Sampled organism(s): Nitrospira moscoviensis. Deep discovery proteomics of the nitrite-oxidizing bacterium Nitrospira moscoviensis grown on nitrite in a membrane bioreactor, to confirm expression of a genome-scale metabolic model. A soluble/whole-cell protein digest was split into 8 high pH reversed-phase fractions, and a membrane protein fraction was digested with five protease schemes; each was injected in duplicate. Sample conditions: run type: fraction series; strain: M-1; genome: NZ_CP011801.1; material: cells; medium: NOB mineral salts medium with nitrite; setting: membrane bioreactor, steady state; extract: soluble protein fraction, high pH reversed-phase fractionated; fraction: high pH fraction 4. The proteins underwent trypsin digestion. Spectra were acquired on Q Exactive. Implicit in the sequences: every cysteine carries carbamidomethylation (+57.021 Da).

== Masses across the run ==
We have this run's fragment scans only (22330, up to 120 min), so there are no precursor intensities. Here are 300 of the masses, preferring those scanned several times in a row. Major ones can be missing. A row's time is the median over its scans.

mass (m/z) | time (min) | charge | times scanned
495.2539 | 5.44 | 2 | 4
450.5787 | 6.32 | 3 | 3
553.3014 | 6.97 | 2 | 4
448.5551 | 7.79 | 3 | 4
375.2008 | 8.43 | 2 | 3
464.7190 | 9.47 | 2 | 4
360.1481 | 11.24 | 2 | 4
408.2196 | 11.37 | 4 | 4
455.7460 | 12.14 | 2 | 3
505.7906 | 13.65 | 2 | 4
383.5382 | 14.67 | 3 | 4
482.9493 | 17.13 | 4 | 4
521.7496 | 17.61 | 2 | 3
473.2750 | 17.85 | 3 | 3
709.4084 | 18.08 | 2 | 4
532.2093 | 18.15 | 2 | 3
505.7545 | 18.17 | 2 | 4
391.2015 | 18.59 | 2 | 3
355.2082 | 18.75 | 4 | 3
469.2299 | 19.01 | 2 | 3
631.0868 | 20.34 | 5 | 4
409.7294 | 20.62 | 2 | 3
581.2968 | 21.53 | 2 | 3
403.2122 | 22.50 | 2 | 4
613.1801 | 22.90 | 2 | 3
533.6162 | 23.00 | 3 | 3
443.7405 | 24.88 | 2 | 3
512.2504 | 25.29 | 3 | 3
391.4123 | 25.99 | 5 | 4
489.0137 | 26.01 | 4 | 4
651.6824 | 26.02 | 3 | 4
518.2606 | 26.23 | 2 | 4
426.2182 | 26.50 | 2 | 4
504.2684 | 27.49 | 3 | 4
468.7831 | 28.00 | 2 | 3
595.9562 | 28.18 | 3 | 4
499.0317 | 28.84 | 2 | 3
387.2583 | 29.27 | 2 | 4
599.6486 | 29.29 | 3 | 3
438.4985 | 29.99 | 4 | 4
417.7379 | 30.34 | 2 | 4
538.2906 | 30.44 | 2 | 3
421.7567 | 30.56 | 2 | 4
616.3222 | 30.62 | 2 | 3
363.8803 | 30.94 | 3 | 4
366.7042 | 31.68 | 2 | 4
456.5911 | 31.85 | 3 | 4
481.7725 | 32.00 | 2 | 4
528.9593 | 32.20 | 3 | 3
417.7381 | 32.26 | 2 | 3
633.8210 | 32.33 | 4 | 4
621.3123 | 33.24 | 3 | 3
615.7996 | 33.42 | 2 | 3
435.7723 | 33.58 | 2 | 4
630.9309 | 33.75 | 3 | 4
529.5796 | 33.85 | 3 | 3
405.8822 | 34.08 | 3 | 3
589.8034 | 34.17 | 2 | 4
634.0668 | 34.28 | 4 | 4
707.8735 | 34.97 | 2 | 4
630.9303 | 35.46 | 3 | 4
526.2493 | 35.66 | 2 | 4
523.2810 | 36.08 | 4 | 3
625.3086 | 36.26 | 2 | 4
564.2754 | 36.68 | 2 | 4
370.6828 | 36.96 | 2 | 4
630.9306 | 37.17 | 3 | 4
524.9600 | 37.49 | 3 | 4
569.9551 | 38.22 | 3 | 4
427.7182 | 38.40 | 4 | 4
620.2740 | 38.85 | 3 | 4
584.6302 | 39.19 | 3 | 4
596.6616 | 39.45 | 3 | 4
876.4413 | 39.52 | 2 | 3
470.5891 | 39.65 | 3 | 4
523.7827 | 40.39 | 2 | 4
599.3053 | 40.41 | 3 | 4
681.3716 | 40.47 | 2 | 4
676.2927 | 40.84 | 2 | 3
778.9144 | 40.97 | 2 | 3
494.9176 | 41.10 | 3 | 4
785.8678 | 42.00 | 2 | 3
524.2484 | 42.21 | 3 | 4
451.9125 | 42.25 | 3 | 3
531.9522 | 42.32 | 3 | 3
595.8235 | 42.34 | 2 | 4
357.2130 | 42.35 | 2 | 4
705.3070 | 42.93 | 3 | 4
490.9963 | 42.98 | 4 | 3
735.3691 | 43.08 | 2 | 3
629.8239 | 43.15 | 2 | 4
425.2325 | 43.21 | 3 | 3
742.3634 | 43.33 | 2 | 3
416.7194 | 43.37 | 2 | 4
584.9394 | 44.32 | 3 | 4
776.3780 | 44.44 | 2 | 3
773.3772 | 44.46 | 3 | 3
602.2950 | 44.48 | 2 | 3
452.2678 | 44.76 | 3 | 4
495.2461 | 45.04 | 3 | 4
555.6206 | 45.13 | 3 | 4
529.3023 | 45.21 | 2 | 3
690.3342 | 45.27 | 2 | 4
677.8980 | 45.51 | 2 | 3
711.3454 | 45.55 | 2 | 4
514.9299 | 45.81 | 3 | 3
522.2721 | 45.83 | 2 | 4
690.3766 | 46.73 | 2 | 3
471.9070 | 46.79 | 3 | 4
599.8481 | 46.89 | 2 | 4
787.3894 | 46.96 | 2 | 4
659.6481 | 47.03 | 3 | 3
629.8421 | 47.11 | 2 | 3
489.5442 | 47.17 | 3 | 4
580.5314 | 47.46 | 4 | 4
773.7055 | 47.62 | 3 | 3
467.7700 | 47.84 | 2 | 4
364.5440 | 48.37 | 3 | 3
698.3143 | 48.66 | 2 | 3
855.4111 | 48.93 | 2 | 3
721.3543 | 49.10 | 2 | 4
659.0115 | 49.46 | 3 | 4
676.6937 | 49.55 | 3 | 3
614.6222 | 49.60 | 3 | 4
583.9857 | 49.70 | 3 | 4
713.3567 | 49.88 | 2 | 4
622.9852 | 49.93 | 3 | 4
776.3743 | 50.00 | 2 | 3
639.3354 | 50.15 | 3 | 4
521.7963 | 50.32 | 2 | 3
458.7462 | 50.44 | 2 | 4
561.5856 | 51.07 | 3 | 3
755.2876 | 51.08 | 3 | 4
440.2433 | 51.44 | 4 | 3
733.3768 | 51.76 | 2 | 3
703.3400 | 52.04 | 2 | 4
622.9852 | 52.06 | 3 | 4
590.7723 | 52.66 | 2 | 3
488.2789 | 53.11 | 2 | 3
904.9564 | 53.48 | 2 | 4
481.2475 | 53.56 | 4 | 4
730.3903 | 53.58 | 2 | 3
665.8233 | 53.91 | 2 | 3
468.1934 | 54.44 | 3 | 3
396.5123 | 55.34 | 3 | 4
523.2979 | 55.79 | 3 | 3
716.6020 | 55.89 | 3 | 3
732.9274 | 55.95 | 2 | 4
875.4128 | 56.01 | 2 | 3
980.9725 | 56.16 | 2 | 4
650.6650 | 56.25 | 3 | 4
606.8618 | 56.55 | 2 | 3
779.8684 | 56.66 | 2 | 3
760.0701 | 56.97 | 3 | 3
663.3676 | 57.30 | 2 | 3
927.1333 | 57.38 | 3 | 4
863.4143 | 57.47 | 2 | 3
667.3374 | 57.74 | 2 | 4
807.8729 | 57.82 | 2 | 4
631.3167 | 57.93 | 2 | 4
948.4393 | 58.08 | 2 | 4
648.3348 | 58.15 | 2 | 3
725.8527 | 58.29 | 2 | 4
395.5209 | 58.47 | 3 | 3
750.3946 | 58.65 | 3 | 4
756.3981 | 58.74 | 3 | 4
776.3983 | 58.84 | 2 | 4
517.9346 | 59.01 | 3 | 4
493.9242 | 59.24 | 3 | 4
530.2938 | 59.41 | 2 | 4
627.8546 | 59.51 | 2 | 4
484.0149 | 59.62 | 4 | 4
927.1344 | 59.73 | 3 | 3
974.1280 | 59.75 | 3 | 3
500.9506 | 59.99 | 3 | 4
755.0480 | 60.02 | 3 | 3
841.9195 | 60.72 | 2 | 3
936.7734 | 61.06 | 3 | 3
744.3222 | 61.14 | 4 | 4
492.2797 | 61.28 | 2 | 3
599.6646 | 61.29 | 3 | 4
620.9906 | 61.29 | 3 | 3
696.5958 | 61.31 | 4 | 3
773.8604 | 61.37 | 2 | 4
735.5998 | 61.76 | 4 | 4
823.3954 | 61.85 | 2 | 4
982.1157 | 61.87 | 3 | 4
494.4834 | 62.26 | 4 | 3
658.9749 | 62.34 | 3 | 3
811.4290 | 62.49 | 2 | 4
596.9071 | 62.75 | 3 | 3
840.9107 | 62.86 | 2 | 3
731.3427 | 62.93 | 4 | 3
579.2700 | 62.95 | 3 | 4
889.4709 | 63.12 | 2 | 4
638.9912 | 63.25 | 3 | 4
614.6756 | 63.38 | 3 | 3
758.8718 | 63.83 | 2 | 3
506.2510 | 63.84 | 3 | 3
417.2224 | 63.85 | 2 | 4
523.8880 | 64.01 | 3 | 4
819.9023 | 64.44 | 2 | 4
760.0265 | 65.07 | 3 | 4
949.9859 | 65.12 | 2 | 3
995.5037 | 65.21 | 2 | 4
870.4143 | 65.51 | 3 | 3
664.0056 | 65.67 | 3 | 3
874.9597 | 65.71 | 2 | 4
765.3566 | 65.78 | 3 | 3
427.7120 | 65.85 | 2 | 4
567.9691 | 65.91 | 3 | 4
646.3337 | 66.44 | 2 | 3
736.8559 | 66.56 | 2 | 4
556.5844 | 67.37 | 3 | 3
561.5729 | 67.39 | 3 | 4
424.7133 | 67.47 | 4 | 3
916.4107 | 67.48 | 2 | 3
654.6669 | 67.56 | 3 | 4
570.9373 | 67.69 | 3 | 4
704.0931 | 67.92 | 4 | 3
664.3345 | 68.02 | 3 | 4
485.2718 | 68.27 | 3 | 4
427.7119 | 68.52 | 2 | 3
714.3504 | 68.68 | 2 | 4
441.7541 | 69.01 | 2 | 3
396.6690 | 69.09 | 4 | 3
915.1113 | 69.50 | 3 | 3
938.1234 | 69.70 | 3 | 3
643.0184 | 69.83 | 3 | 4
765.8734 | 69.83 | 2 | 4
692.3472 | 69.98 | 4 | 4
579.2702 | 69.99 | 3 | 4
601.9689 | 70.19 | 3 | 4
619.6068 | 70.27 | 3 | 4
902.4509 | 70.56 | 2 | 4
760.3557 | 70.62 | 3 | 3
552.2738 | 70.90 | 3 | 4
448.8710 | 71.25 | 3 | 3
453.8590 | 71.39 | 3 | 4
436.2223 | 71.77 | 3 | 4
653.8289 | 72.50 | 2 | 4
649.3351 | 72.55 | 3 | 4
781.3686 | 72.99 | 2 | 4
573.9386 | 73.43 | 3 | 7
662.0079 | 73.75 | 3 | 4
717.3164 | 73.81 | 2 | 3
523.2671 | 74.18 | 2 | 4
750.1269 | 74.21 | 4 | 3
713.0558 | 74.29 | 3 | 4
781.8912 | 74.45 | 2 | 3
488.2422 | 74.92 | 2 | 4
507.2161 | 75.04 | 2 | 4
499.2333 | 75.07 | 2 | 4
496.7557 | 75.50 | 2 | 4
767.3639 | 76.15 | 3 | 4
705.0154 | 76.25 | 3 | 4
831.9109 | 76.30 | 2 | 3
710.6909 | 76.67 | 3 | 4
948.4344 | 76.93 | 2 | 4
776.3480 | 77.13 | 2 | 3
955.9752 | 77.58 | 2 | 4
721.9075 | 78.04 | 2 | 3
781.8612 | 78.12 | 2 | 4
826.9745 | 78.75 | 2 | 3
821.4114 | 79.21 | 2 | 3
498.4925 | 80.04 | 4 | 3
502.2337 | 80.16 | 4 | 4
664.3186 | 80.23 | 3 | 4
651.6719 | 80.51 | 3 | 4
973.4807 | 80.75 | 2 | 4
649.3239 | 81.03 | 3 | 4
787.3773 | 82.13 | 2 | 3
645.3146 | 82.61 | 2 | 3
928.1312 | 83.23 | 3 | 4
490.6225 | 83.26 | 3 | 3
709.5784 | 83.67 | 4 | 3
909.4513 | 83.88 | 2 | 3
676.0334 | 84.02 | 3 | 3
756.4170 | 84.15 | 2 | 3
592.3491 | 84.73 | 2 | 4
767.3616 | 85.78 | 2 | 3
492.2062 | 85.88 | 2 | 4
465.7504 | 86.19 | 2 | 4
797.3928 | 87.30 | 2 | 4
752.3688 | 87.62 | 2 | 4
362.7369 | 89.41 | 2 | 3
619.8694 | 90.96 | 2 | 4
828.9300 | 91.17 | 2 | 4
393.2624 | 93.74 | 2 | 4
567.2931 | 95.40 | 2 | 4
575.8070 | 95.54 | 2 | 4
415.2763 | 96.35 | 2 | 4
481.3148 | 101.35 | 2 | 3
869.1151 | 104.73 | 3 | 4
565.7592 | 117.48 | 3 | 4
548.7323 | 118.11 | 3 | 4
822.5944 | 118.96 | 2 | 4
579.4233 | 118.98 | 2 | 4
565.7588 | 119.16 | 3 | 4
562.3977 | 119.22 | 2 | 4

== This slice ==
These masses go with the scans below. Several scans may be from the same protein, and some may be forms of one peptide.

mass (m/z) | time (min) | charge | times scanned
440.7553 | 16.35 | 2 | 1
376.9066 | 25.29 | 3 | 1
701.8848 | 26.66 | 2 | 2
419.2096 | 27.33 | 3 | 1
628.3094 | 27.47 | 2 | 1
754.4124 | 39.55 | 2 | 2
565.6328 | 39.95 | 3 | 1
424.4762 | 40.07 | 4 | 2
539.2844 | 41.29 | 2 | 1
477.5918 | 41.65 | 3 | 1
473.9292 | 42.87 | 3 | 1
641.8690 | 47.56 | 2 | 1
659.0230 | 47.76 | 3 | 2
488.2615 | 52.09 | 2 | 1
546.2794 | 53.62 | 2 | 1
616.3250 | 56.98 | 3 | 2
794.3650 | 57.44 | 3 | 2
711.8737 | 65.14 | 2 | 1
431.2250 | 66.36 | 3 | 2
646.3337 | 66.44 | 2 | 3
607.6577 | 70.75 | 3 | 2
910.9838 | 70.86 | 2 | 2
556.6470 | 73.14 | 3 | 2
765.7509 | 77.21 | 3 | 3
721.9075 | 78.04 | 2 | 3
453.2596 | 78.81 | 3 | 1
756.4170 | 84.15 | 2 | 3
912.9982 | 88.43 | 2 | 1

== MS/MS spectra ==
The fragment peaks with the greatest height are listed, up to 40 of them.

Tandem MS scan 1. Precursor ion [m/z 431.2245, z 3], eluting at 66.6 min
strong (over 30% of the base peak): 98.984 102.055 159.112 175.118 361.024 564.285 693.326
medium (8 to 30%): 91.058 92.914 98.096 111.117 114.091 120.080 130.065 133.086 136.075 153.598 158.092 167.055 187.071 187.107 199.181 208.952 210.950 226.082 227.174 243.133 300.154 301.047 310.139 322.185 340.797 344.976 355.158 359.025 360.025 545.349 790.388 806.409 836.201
First choice: SVGELLENQFR
Conf.: 99%
Could also be: -
Ion assignments: 159.11 -> a2, 102.06 -> Imm-E, 175.12 -> y1, 564.29 -> y4, 693.33 -> y5, 187.11 -> b2, 300.15 -> internal GEL, 120.08 -> Imm-F, 158.09 -> y1-NH3, 322.19 -> y2, 806.41 -> y6, 355.16 -> b4-H2O

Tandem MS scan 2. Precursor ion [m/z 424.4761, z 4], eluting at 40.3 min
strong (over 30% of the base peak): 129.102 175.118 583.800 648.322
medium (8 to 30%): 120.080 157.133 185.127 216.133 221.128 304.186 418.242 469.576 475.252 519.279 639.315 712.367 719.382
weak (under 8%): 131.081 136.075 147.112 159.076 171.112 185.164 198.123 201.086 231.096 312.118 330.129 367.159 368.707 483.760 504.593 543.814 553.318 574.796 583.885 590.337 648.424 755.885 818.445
First choice: IASKEEAMVEIYRR
Conf.: 99%
Could also be: -
Ion assignments: 648.32 -> y10++, 583.80 -> y9++, 175.12 -> y1, 519.28 -> y8++, 216.13 -> internal SK, 712.37 -> y11++, 639.32 -> y10-H2O++, 157.13 -> a2, 304.19 -> y4++, 418.24 -> y6++, 475.25 -> y11+++, 719.38 -> y5-NH3, 185.13 -> b2, 483.76 -> y7++, 574.80 -> y9-H2O++, 312.12 -> internal EEA-H2O, 136.08 -> Imm-Y, 159.08 -> internal AS, 330.13 -> internal EEA, 818.45 -> y6-NH3, 590.34 -> y4-NH3, 755.89 -> y12++, 198.12 -> internal SK-H2O, 131.08 -> internal AS-CO, 368.71 -> y5++, 201.09 -> internal EA

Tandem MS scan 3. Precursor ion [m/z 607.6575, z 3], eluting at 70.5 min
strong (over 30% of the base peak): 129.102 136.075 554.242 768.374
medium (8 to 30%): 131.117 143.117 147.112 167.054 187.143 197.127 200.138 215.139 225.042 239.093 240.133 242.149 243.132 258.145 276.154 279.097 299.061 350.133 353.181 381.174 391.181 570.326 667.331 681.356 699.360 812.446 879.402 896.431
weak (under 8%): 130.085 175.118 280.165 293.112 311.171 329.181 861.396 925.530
First choice: AKEQIEILQTLYDEK
Conf.: 99%
Could also be: -
Ion assignments: 136.08 -> Imm-Y, 129.10 -> y1-H2O, 768.37 -> y6, 554.24 -> y4, 258.15 -> y2-H2O, 276.15 -> y2, 812.45 -> b7, 699.36 -> b6, 391.18 -> y3, 879.40 -> y7-NH3, 242.15 -> internal QI, 667.33 -> y5, 147.11 -> y1, 215.14 -> internal TL, 570.33 -> b5, 896.43 -> y7, 243.13 -> internal IE, 200.14 -> b2, 197.13 -> internal TL-H2O, 279.10 -> internal YD, 187.14 -> internal TL-CO, 681.36 -> b6-H2O, 130.09 -> y1-NH3, 311.17 -> b3-H2O, 925.53 -> b8, 329.18 -> b3

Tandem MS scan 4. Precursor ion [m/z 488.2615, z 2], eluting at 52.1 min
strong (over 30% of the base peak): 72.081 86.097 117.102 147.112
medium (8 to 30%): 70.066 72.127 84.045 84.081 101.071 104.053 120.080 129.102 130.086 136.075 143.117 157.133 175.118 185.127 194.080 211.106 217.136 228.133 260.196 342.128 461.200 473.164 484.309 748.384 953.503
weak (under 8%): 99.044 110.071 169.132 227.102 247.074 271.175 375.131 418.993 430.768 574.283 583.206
First choice: VQPEDFLK
Conf.: 85%
Could also be: -
Ion assignments: 72.08 -> Imm-V, 86.10 -> Imm-L/I, 147.11 -> y1, 70.07 -> Imm-P, 84.08 -> Imm-K-NH3, 101.07 -> Imm-Q, 130.09 -> y1-NH3, 748.38 -> y6, 129.10 -> y1-H2O, 342.13 -> internal PED, 120.08 -> Imm-F, 211.11 -> b2-NH3, 228.13 -> b2, 84.05 -> Imm-E-H2O, 260.20 -> y2, 227.10 -> internal PE

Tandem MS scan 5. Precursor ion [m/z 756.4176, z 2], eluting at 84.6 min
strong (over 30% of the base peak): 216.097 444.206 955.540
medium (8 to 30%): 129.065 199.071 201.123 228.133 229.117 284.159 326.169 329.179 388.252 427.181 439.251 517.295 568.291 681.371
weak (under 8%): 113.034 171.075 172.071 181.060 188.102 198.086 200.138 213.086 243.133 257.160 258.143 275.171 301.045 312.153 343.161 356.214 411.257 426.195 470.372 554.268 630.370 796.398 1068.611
First choice: TNIDIPDLIEIQK
Conf.: 99%
Could also be: -
Ion assignments: 216.10 -> b2, 955.54 -> y8, 444.21 -> b4, 568.29 -> internal PDLIE, 326.17 -> internal DIP, 517.30 -> y4, 439.25 -> internal IDIP, 229.12 -> internal ID, 329.18 -> b3, 388.25 -> y3, 427.18 -> b4-NH3, 199.07 -> b2-NH3, 228.13 -> internal NI, 201.12 -> internal ID-CO, 312.15 -> b3-NH3, 188.10 -> a2, 257.16 -> y2-H2O, 258.14 -> y2-NH3, 426.20 -> b4-H2O, 630.37 -> y5, 275.17 -> y2, 356.21 -> internal LIE, 200.14 -> internal NI-CO, 343.16 -> internal NID, 198.09 -> b2-H2O, 213.09 -> internal PD, 1068.61 -> y9, 243.13 -> internal IE

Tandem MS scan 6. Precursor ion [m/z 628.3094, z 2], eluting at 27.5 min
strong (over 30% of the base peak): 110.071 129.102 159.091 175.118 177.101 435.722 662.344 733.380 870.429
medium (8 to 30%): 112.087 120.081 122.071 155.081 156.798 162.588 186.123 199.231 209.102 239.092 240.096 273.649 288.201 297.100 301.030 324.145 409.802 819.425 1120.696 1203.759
First choice: GAAWHASLGTER
Conf.: 90%
Could also be: -
Ion assignments: 733.38 -> y7, 159.09 -> Imm-W, 110.07 -> Imm-H, 435.72 -> y8++, 662.34 -> y6, 175.12 -> y1, 112.09 -> Imm-R-NH3, 209.10 -> internal HA, 324.15 -> internal WH

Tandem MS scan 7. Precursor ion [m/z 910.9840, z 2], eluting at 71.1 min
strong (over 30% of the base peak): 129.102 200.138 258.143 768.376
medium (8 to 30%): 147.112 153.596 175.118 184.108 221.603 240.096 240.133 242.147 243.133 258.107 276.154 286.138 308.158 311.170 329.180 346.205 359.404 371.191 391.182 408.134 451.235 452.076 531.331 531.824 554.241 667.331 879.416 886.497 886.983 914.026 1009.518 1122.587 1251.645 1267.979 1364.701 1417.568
The same neutral mass as scan 3, at another charge. Shared peaks include scan 3's b2, b3, y1, y2, y3, y4, y5 and y6.
First choice: AKEQIEILQTLYDEK
Conf.: 99%
Could also be: -
Ion assignments: 129.10 -> y1-H2O, 768.38 -> y6, 200.14 -> b2, 258.14 -> y2-H2O, 329.18 -> b3, 1251.65 -> y10, 276.15 -> y2, 554.24 -> y4, 1122.59 -> y9, 311.17 -> b3-H2O, 1009.52 -> y8, 667.33 -> y5, 1364.70 -> y11, 371.19 -> internal EQI, 147.11 -> y1, 391.18 -> y3, 879.42 -> y7-NH3, 408.13 -> internal YDE

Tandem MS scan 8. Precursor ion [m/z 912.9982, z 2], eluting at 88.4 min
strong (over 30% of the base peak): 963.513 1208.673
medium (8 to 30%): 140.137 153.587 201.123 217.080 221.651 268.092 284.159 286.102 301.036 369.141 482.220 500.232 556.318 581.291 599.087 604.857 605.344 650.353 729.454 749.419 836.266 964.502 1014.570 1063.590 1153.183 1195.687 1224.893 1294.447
First choice: DTSLTVPPGVEGIVVDVK
Conf.: 90%
Could also be: -
Ion assignments: 1208.67 -> y12, 286.10 -> b3-H2O, 500.23 -> b5-H2O, 1014.57 -> y10, 217.08 -> b2, 556.32 -> y11++, 604.86 -> y12++, 729.45 -> y7

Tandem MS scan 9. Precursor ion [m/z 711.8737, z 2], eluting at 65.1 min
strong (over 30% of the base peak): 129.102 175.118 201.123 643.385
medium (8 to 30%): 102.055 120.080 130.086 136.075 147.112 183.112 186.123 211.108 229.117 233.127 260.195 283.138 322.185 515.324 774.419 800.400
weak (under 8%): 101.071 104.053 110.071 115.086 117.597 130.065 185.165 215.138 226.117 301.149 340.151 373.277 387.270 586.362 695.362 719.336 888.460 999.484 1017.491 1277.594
First choice: GKDSGLDVYDLIK
Conf.: 90%
Could also be: -
Ion assignments: 129.10 -> y1-H2O, 147.11 -> y1, 136.08 -> Imm-Y, 186.12 -> b2, 130.09 -> y1-NH3, 260.20 -> y2, 283.14 -> b3-H2O, 301.15 -> b3, 373.28 -> y3

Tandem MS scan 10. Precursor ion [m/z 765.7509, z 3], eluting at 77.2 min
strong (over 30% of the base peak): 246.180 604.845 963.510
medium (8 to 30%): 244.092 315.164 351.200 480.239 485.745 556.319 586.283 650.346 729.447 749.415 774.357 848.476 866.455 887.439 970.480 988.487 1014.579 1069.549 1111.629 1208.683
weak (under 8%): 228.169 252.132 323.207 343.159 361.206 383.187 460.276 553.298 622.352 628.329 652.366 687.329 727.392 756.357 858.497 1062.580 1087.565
Against scan 8, this peptide measures about 470.25 Da heavier. The peaks in common include scan 8's y7, y10, y11++, y12 and y12++. Shifted by that mass: scan 8's b2 to 687.33 (b7 here).
First choice: AGDVKDTSLTVPPGVEGIVVDVK
Conf.: 99%
Could also be: -
Ion assignments: 604.85 -> y12++, 246.18 -> y2, 1208.68 -> y12, 1111.63 -> y11, 970.48 -> b10-H2O, 556.32 -> y11++, 351.20 -> internal VPPG, 774.36 -> b8, 1014.58 -> y10, 887.44 -> b9, 729.45 -> y7, 244.09 -> b3, 485.75 -> b10-H2O++, 315.16 -> a4, 586.28 -> b6, 1069.55 -> b11-H2O, 988.49 -> b10, 858.50 -> y8, 756.36 -> b8-H2O, 343.16 -> b4, 228.17 -> y2-H2O, 1087.57 -> b11, 361.21 -> y3, 383.19 -> internal PGVE, 252.13 -> internal PPG, 553.30 -> internal PGVEGI, 687.33 -> b7, 460.28 -> y4

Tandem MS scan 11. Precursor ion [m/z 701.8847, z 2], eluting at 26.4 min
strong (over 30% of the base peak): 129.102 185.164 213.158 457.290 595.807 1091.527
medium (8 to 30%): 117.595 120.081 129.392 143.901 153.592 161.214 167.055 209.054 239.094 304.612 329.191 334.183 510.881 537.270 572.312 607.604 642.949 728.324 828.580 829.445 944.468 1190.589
First choice: LVVFDKEDKGPR
Conf.: 99%
Could also be: -
Ion assignments: 213.16 -> b2, 185.16 -> a2, 457.29 -> y4, 1091.53 -> y9, 595.81 -> y10++, 944.47 -> y8, 572.31 -> y5, 829.45 -> y7, 120.08 -> Imm-F, 537.27 -> y9-H2O++, 329.19 -> y3

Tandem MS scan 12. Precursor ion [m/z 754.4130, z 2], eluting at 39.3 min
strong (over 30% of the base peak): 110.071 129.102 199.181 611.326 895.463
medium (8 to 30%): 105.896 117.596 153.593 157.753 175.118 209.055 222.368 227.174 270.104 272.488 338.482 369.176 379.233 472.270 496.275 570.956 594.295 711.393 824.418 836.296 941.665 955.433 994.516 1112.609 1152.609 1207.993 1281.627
First choice: LIEGTVANVPPQGGR
Conf.: 90%
Could also be: -
Ion assignments: 611.33 -> y6, 199.18 -> a2, 895.46 -> y9, 227.17 -> b2, 175.12 -> y1, 1152.61 -> y12, 594.30 -> y6-NH3, 496.28 -> b5-H2O

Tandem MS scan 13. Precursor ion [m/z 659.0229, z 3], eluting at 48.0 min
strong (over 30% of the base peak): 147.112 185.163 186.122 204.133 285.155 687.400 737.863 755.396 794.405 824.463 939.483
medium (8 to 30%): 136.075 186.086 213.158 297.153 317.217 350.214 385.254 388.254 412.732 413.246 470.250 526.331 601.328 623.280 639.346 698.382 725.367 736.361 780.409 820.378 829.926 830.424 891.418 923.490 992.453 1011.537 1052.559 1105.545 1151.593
First choice: KGQVLGDGPAIDHGELALGK
Conf.: 99%
Could also be: -
Ion assignments: 204.13 -> y2, 737.86 -> b15++, 687.40 -> y7, 147.11 -> y1, 186.12 -> b2, 824.46 -> y8, 939.48 -> y9, 285.16 -> internal GQV, 755.40 -> b8, 185.16 -> internal VL-CO, 794.41 -> b16++, 412.73 -> y8++, 317.22 -> y3, 186.09 -> internal GQ, 639.35 -> y13++, 830.42 -> b17++ iso1, 698.38 -> b7, 213.16 -> internal VL, 385.25 -> a4, 923.49 -> b10, 725.37 -> y15++, 1151.59 -> b12, 829.93 -> b17++, 413.25 -> b4, 526.33 -> b5, 388.25 -> y4, 470.25 -> y9++, 297.15 -> b3-NH3, 1052.56 -> y10

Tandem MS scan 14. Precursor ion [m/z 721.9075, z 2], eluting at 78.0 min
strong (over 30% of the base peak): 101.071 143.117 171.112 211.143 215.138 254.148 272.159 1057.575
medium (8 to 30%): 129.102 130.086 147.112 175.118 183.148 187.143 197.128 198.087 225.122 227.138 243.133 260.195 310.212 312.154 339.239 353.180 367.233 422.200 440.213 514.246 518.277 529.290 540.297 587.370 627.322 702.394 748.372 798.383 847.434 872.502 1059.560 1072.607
First choice: ELQSLGLDVELVK
Conf.: 98%
Could also be: -
Ion assignments: 215.14 -> a2, 101.07 -> Imm-Q, 872.50 -> y8, 353.18 -> b3-H2O, 225.12 -> b2-H2O, 147.11 -> y1, 243.13 -> b2, 440.21 -> b4-H2O, 129.10 -> y1-H2O, 130.09 -> y1-NH3, 702.39 -> y6, 587.37 -> y5, 1072.61 -> y10
Looks chimeric with: GLTLPLVTEEELK, charge 2, m/z 721.41; its peaks: 171.11 -> b2, 260.20 -> y2, 272.16 -> b3, 518.28 -> y4, 847.43 -> y7, 1057.58 -> y9

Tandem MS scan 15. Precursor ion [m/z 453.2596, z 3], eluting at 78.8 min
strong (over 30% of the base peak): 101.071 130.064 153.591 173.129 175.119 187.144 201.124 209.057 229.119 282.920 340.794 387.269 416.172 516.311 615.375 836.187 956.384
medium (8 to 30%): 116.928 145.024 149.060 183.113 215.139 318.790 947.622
First choice: TLTAQDIVEVIR
Conf.: 90%
Could also be: -
Ion assignments: 615.38 -> y5, 516.31 -> y4, 187.14 -> a2, 175.12 -> y1, 387.27 -> y3, 201.12 -> internal DI-CO, 229.12 -> internal DI, 416.17 -> internal TAQD, 101.07 -> Imm-Q, 215.14 -> b2

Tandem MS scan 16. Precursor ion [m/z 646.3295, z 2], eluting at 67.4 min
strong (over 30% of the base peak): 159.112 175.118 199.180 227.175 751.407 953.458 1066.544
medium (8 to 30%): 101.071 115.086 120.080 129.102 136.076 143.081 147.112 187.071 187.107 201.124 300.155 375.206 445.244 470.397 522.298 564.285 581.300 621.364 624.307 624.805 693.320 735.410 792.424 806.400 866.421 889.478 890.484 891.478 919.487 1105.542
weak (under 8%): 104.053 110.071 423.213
Same neutral mass as scan 1, at another charge. Recurring here: scan 1's b2, y1, y4, y5 and y6.
First choice: SVGELLENQFR
Conf.: 90%
Could also be: -
Ion assignments: 175.12 -> y1, 159.11 -> a2, 953.46 -> b9-NH3, 806.40 -> y6, 187.11 -> b2, 1105.54 -> y9, 693.32 -> y5, 564.29 -> y4, 120.08 -> Imm-F, 919.49 -> y7, 101.07 -> Imm-Q

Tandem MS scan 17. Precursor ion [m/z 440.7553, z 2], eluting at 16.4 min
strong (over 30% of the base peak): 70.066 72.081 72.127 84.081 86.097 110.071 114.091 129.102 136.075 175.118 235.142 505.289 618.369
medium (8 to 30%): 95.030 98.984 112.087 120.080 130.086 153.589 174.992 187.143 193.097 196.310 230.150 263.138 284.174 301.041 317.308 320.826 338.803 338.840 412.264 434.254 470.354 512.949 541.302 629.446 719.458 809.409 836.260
First choice: VYIAMKR
Conf.: 95%
Could also be: -
Ion assignments: 136.08 -> Imm-Y, 72.08 -> Imm-V, 86.10 -> Imm-L/I, 175.12 -> y1, 235.14 -> a2, 84.08 -> Imm-K-NH3, 618.37 -> y5, 505.29 -> y4, 263.14 -> b2, 112.09 -> Imm-R-NH3, 434.25 -> y3

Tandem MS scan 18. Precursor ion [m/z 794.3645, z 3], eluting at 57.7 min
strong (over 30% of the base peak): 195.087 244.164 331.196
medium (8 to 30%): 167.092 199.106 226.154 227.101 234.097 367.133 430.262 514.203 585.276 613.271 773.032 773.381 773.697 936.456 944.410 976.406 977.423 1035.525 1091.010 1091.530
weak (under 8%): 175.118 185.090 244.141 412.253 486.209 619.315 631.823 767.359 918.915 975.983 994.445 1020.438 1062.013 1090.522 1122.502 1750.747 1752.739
First choice: HGGDFVM(ox)ATPDRIEYMDVSPK
Conf.: 90%
Could also be: HGGDFVMATPDRIEYM(ox)DVSPK, probability 10%
The peaks do not settle the modification site.
Ion assignments (best match): 244.16 -> y2, 195.09 -> b2, 331.20 -> y3, 226.15 -> y2-H2O, 367.13 -> b4, 613.27 -> b6, 430.26 -> y4, 976.41 -> b17++, 773.03 -> precursor-CH4SO+++, 199.11 -> internal TP, 585.28 -> a6, 514.20 -> b5, 167.09 -> a2, 234.10 -> b3-H2O, 619.32 -> y10++, 1122.50 -> y20++, 412.25 -> y4-H2O, 767.36 -> y13-NH3++, 486.21 -> a5, 1090.52 -> y20-CH4SO++, 918.92 -> b16++, 185.09 -> internal SP

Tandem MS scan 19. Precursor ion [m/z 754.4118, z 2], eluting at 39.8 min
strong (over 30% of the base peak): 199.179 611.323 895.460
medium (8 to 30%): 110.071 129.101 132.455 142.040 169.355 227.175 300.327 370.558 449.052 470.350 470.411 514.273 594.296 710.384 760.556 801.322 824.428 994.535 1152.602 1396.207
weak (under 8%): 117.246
Same precursor as scan 12 and at about the same time. Recurring here: that scan's b2, y6, y9 and y12.
First choice: LIEGTVANVPPQGGR
Conf.: 99%
Could also be: -
Ion assignments: 611.32 -> y6, 199.18 -> a2, 895.46 -> y9, 824.43 -> y8, 227.18 -> b2, 514.27 -> y5, 710.38 -> y7, 994.54 -> y10, 1152.60 -> y12, 594.30 -> y6-NH3

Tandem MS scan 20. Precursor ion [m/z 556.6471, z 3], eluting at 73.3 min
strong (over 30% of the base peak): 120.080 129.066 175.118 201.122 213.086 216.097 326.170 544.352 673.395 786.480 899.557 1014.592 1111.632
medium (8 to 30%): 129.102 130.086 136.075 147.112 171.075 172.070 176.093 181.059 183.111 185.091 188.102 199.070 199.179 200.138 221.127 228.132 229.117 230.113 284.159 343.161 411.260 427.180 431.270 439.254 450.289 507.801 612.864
Against scan 5, the neutral mass is about 156.10 Da heavier. Shared peaks include scan 5's b2. Shifted by that mass: that scan's y2 to 431.27 (y3 here), y3 to 544.35 (y4 here), y4 to 673.40 (y5 here), y5 to 786.48 (y6 here), y8 to 1111.63 (y9 here).
First choice: TNIDIPDLIEIQKR
Conf.: 99%
Could also be: -
Ion assignments: 216.10 -> b2, 673.40 -> y5, 213.09 -> internal PD, 326.17 -> internal DIP, 1111.63 -> y9, 175.12 -> y1, 786.48 -> y6, 899.56 -> y7, 544.35 -> y4, 1014.59 -> y8, 201.12 -> internal ID-CO, 229.12 -> internal ID, 185.09 -> internal PD-CO, 427.18 -> b4-NH3, 431.27 -> y3, 199.07 -> b2-NH3, 200.14 -> internal NI-CO, 450.29 -> y7++, 439.25 -> internal IDIP, 507.80 -> y8++, 343.16 -> internal NID, 228.13 -> internal NI, 188.10 -> a2, 612.86 -> y10++

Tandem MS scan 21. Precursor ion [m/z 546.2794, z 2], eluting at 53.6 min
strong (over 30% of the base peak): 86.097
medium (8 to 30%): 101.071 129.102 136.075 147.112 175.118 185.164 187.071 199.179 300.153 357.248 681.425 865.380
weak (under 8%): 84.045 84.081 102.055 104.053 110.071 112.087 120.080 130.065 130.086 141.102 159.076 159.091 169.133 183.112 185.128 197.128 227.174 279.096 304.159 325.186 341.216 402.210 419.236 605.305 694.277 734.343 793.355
First choice: LIMEGEPFR
Conf.: 99%
Could also be: -
Ion assignments: 86.10 -> Imm-L/I, 199.18 -> a2, 187.07 -> internal EG, 865.38 -> y7, 175.12 -> y1, 227.17 -> b2, 84.05 -> Imm-E-H2O, 104.05 -> Imm-M, 605.31 -> y5, 120.08 -> Imm-F, 159.08 -> internal EG-CO, 419.24 -> y3, 734.34 -> y6, 102.06 -> Imm-E, 112.09 -> Imm-R-NH3, 402.21 -> y3-NH3

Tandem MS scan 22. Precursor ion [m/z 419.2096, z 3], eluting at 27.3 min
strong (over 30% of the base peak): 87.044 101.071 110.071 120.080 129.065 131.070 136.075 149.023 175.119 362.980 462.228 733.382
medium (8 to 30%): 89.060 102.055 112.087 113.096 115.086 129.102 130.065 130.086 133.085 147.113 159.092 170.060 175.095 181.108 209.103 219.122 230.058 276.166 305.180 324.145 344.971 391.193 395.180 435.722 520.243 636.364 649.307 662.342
Same neutral mass as scan 6, at another charge and at about the same time. Recurring here: scan 6's y1, y6, y7 and y8++.
First choice: GAAWHASLGTER
Conf.: 99%
Could also be: -
Ion assignments: 101.07 -> a2, 110.07 -> Imm-H, 733.38 -> y7, 129.07 -> b2, 175.12 -> y1, 462.23 -> y4, 662.34 -> y6, 435.72 -> y8++, 159.09 -> Imm-W, 112.09 -> Imm-R-NH3, 395.18 -> internal AWH, 102.06 -> Imm-E, 520.24 -> y9-NH3++

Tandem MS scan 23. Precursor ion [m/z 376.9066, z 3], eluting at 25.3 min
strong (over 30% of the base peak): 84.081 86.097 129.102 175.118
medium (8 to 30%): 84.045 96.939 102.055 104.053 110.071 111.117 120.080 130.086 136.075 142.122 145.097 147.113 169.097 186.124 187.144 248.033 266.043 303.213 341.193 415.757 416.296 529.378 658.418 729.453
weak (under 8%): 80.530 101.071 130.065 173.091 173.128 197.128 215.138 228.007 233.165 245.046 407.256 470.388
First choice: GKLTAEILKR
Conf.: 99%
Could also be: -
Ion assignments: 86.10 -> Imm-L/I, 84.08 -> Imm-K-NH3, 175.12 -> y1, 416.30 -> y3, 303.21 -> y2, 729.45 -> y6, 102.06 -> Imm-E, 186.12 -> b2, 529.38 -> y4, 415.76 -> y7++, 84.05 -> Imm-E-H2O, 658.42 -> y5, 169.10 -> b2-NH3

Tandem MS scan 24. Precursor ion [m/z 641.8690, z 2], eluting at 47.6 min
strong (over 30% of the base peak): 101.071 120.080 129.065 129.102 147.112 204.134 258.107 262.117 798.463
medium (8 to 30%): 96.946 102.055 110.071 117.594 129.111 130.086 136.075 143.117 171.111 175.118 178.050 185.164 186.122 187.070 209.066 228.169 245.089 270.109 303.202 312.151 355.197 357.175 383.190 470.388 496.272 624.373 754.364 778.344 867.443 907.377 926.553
First choice: GAEVKPGDILVGK
Conf.: 99%
Could also be: -
Ion assignments: 129.10 -> y1-H2O, 258.11 -> b3, 204.13 -> y2, 129.07 -> b2, 798.46 -> y8, 101.07 -> a2, 147.11 -> y1, 496.27 -> internal PGDIL, 383.19 -> internal PGDI, 130.09 -> y1-NH3, 186.12 -> y2-H2O, 926.55 -> y9, 102.06 -> Imm-E, 303.20 -> y3, 754.36 -> b8, 357.18 -> b4, 270.11 -> internal PGD, 867.44 -> b9

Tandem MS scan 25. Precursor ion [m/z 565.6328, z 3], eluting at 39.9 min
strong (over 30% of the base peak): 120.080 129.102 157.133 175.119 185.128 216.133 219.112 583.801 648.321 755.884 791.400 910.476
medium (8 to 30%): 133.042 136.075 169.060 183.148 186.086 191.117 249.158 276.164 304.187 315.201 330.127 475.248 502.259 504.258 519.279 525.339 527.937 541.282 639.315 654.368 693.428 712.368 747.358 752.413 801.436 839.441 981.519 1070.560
Same neutral mass as scan 2, in a different charge state and at about the same time. Recurring here: that scan's b2, y1, y4++, y8++, y9++, y10++, y11++ and y12++.
First choice: IASKEEAMVEIYRR
Conf.: 99%
Could also be: -
Ion assignments: 648.32 -> y10++, 755.88 -> y12++, 791.40 -> y13++, 175.12 -> y1, 157.13 -> a2, 583.80 -> y9++, 185.13 -> b2, 216.13 -> internal SK, 136.08 -> Imm-Y, 519.28 -> y8++, 712.37 -> y11++, 639.32 -> y10-H2O++, 504.26 -> y12+++, 330.13 -> internal EEA, 527.94 -> y13+++, 475.25 -> y7-NH3++, 304.19 -> y4++

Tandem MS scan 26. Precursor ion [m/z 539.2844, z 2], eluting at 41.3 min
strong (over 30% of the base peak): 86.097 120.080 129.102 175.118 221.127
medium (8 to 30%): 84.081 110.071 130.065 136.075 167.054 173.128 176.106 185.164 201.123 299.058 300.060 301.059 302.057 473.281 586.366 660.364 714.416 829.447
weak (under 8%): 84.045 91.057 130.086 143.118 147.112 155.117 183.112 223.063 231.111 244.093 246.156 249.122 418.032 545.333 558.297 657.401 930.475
First choice: FTDGALGAVAR
Conf.: 99%
Could also be: -
Ion assignments: 86.10 -> Imm-L/I, 120.08 -> Imm-F, 175.12 -> y1, 221.13 -> a2, 473.28 -> y5, 829.45 -> y9, 586.37 -> y6, 714.42 -> y8, 249.12 -> b2, 231.11 -> b2-H2O, 657.40 -> y7, 244.09 -> internal DGA, 246.16 -> y2

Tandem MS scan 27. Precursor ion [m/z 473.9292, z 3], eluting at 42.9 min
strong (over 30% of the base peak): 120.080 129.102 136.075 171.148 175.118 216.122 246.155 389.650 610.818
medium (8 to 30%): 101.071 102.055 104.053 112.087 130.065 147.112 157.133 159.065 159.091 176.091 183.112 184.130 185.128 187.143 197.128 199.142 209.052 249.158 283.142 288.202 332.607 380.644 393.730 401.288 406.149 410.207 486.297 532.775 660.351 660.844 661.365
First choice: VVGVYDRNDLIR as its M+1 isotope
Conf.: 99%
Could also be: -
Ion assignments: 136.08 -> Imm-Y, 610.82 -> y10++, 175.12 -> y1, 171.15 -> a2, 112.09 -> Imm-R-NH3, 660.35 -> y11++, 288.20 -> y2, 401.29 -> y3, 532.78 -> y8++, 199.14 -> b2, 393.73 -> y6++

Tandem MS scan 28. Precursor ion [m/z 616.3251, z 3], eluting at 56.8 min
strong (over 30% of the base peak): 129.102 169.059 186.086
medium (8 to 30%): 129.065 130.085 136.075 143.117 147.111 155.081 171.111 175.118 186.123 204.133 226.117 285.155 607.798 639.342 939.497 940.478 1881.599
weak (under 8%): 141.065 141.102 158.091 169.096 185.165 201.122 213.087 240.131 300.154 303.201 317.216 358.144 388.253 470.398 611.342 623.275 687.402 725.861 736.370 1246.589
Compared with scan 13, this peptide measures about 128.09 Da lighter. Shared peaks include that scan's y1, y2, y3, y4, y7 and y13++. Moved by the same mass: scan 13's b4 to 285.16 (b3 here).
First choice: GQVLGDGPAIDHGELALGK
Conf.: 99%
Could also be: -
Ion assignments: 186.09 -> b2, 129.10 -> y1-H2O, 169.06 -> b2-NH3, 204.13 -> y2, 285.16 -> b3, 147.11 -> y1, 143.12 -> internal LG-CO, 171.11 -> internal LG, 130.09 -> y1-NH3, 639.34 -> y13++, 155.08 -> internal GP, 186.12 -> y2-H2O, 226.12 -> internal GPA, 317.22 -> y3, 300.15 -> internal AID, 158.09 -> a2, 169.10 -> internal PA, 141.10 -> internal PA-CO, 687.40 -> y7, 388.25 -> y4

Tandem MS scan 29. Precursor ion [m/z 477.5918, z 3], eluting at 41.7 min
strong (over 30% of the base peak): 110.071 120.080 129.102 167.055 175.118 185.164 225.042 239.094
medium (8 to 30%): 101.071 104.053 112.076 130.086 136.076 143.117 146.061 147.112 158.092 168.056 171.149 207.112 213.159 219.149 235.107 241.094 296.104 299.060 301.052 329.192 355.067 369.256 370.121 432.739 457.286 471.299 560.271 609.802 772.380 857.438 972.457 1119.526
Relative to scan 11, the neutral mass is about 28.00 Da heavier. Recurring here: scan 11's b2, y3 and y4. Moved by the same mass, divided by the ion's charge: that scan's y7 to 857.44, y8 to 972.46, y9 to 1119.53, y10++ to 609.80.
First choice: LVVFDK(fo)EDKGPR
Conf.: 85%
Could also be: -
Ion assignments: 120.08 -> Imm-F, 185.16 -> a2, 175.12 -> y1, 560.27 -> y9++, 457.29 -> y4, 213.16 -> b2, 972.46 -> y8, 609.80 -> y10++, 158.09 -> y1-NH3, 329.19 -> y3, 857.44 -> y7, 1119.53 -> y9

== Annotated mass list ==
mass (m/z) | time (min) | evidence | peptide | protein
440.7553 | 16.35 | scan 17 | VYIAMKR | rpoB
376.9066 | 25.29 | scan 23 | GKLTAEILKR | rpoB
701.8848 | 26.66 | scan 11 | LVVFDKEDKGPR | rpoB
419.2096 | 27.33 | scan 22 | GAAWHASLGTER | fdsB
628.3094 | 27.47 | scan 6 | GAAWHASLGTER | fdsB
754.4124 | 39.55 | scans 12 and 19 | LIEGTVANVPPQGGR | clpX
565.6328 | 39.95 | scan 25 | IASKEEAMVEIYRR | rpoB
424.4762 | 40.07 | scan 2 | IASKEEAMVEIYRR | rpoB
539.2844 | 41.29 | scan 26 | FTDGALGAVAR | clpX
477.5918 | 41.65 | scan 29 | LVVFDK(fo)EDKGPR | rpoB
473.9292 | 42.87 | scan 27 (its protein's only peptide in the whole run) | VVGVYDRNDLIR as its M+1 isotope | silA (rests on one peptide)
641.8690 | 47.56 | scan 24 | GAEVKPGDILVGK | rpoB
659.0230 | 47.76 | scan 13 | KGQVLGDGPAIDHGELALGK | rpoB
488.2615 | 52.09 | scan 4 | VQPEDFLK | clpX
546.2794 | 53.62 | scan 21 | LIMEGEPFR | fdsB
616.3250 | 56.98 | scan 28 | GQVLGDGPAIDHGELALGK | rpoB
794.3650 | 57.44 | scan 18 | HGGDFVM(ox)ATPDRIEYMDVSPK (site uncertain) | rpoB
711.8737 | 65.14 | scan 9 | GKDSGLDVYDLIK | rpoB
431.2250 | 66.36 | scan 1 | SVGELLENQFR | rpoB
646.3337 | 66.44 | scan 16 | SVGELLENQFR | rpoB
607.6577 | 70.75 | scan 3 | AKEQIEILQTLYDEK | rpoB
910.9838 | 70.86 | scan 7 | AKEQIEILQTLYDEK | rpoB
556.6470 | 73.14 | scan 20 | TNIDIPDLIEIQKR | rpoB
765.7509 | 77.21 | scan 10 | AGDVKDTSLTVPPGVEGIVVDVK | rpoB
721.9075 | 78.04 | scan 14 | ELQSLGLDVELVK | rpoB
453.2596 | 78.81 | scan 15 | TLTAQDIVEVIR | rpoB
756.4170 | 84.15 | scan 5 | TNIDIPDLIEIQK | rpoB
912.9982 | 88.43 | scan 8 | DTSLTVPPGVEGIVVDVK | rpoB

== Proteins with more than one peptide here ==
- Scans 1, 2, 3, 5, 7, 8, 9, 10, 11, 13, 14, 15, 16, 17, 18, 20, 23, 24, 25, 28 and 29: 17 peptides of DNA-directed RNA polymerase subunit beta (rpoB, A0A0K2GAJ6). These scans cover residues 20-33, 106-117, 363-376, 426-437, 462-472, 645-665, 751-763, 787-806, 882-894, 918-940, 1010-1019, 1046-1060, 1080-1086 and 1303-1315 of its 1318 residues.
- Scans 4, 12, 19 and 26: 3 peptides of ATP-dependent Clp protease ATP-binding subunit ClpX (clpX, A0A0K2G6R0). These scans cover residues 212-226, 286-293 and 346-356 of its 418 residues.
- Scans 6, 21 and 22: 2 peptides of Formate dehydrogenase, beta subunit (fdsB, A0A0K2GGX0). These scans cover residues 206-214 and 331-342 of its 528 residues.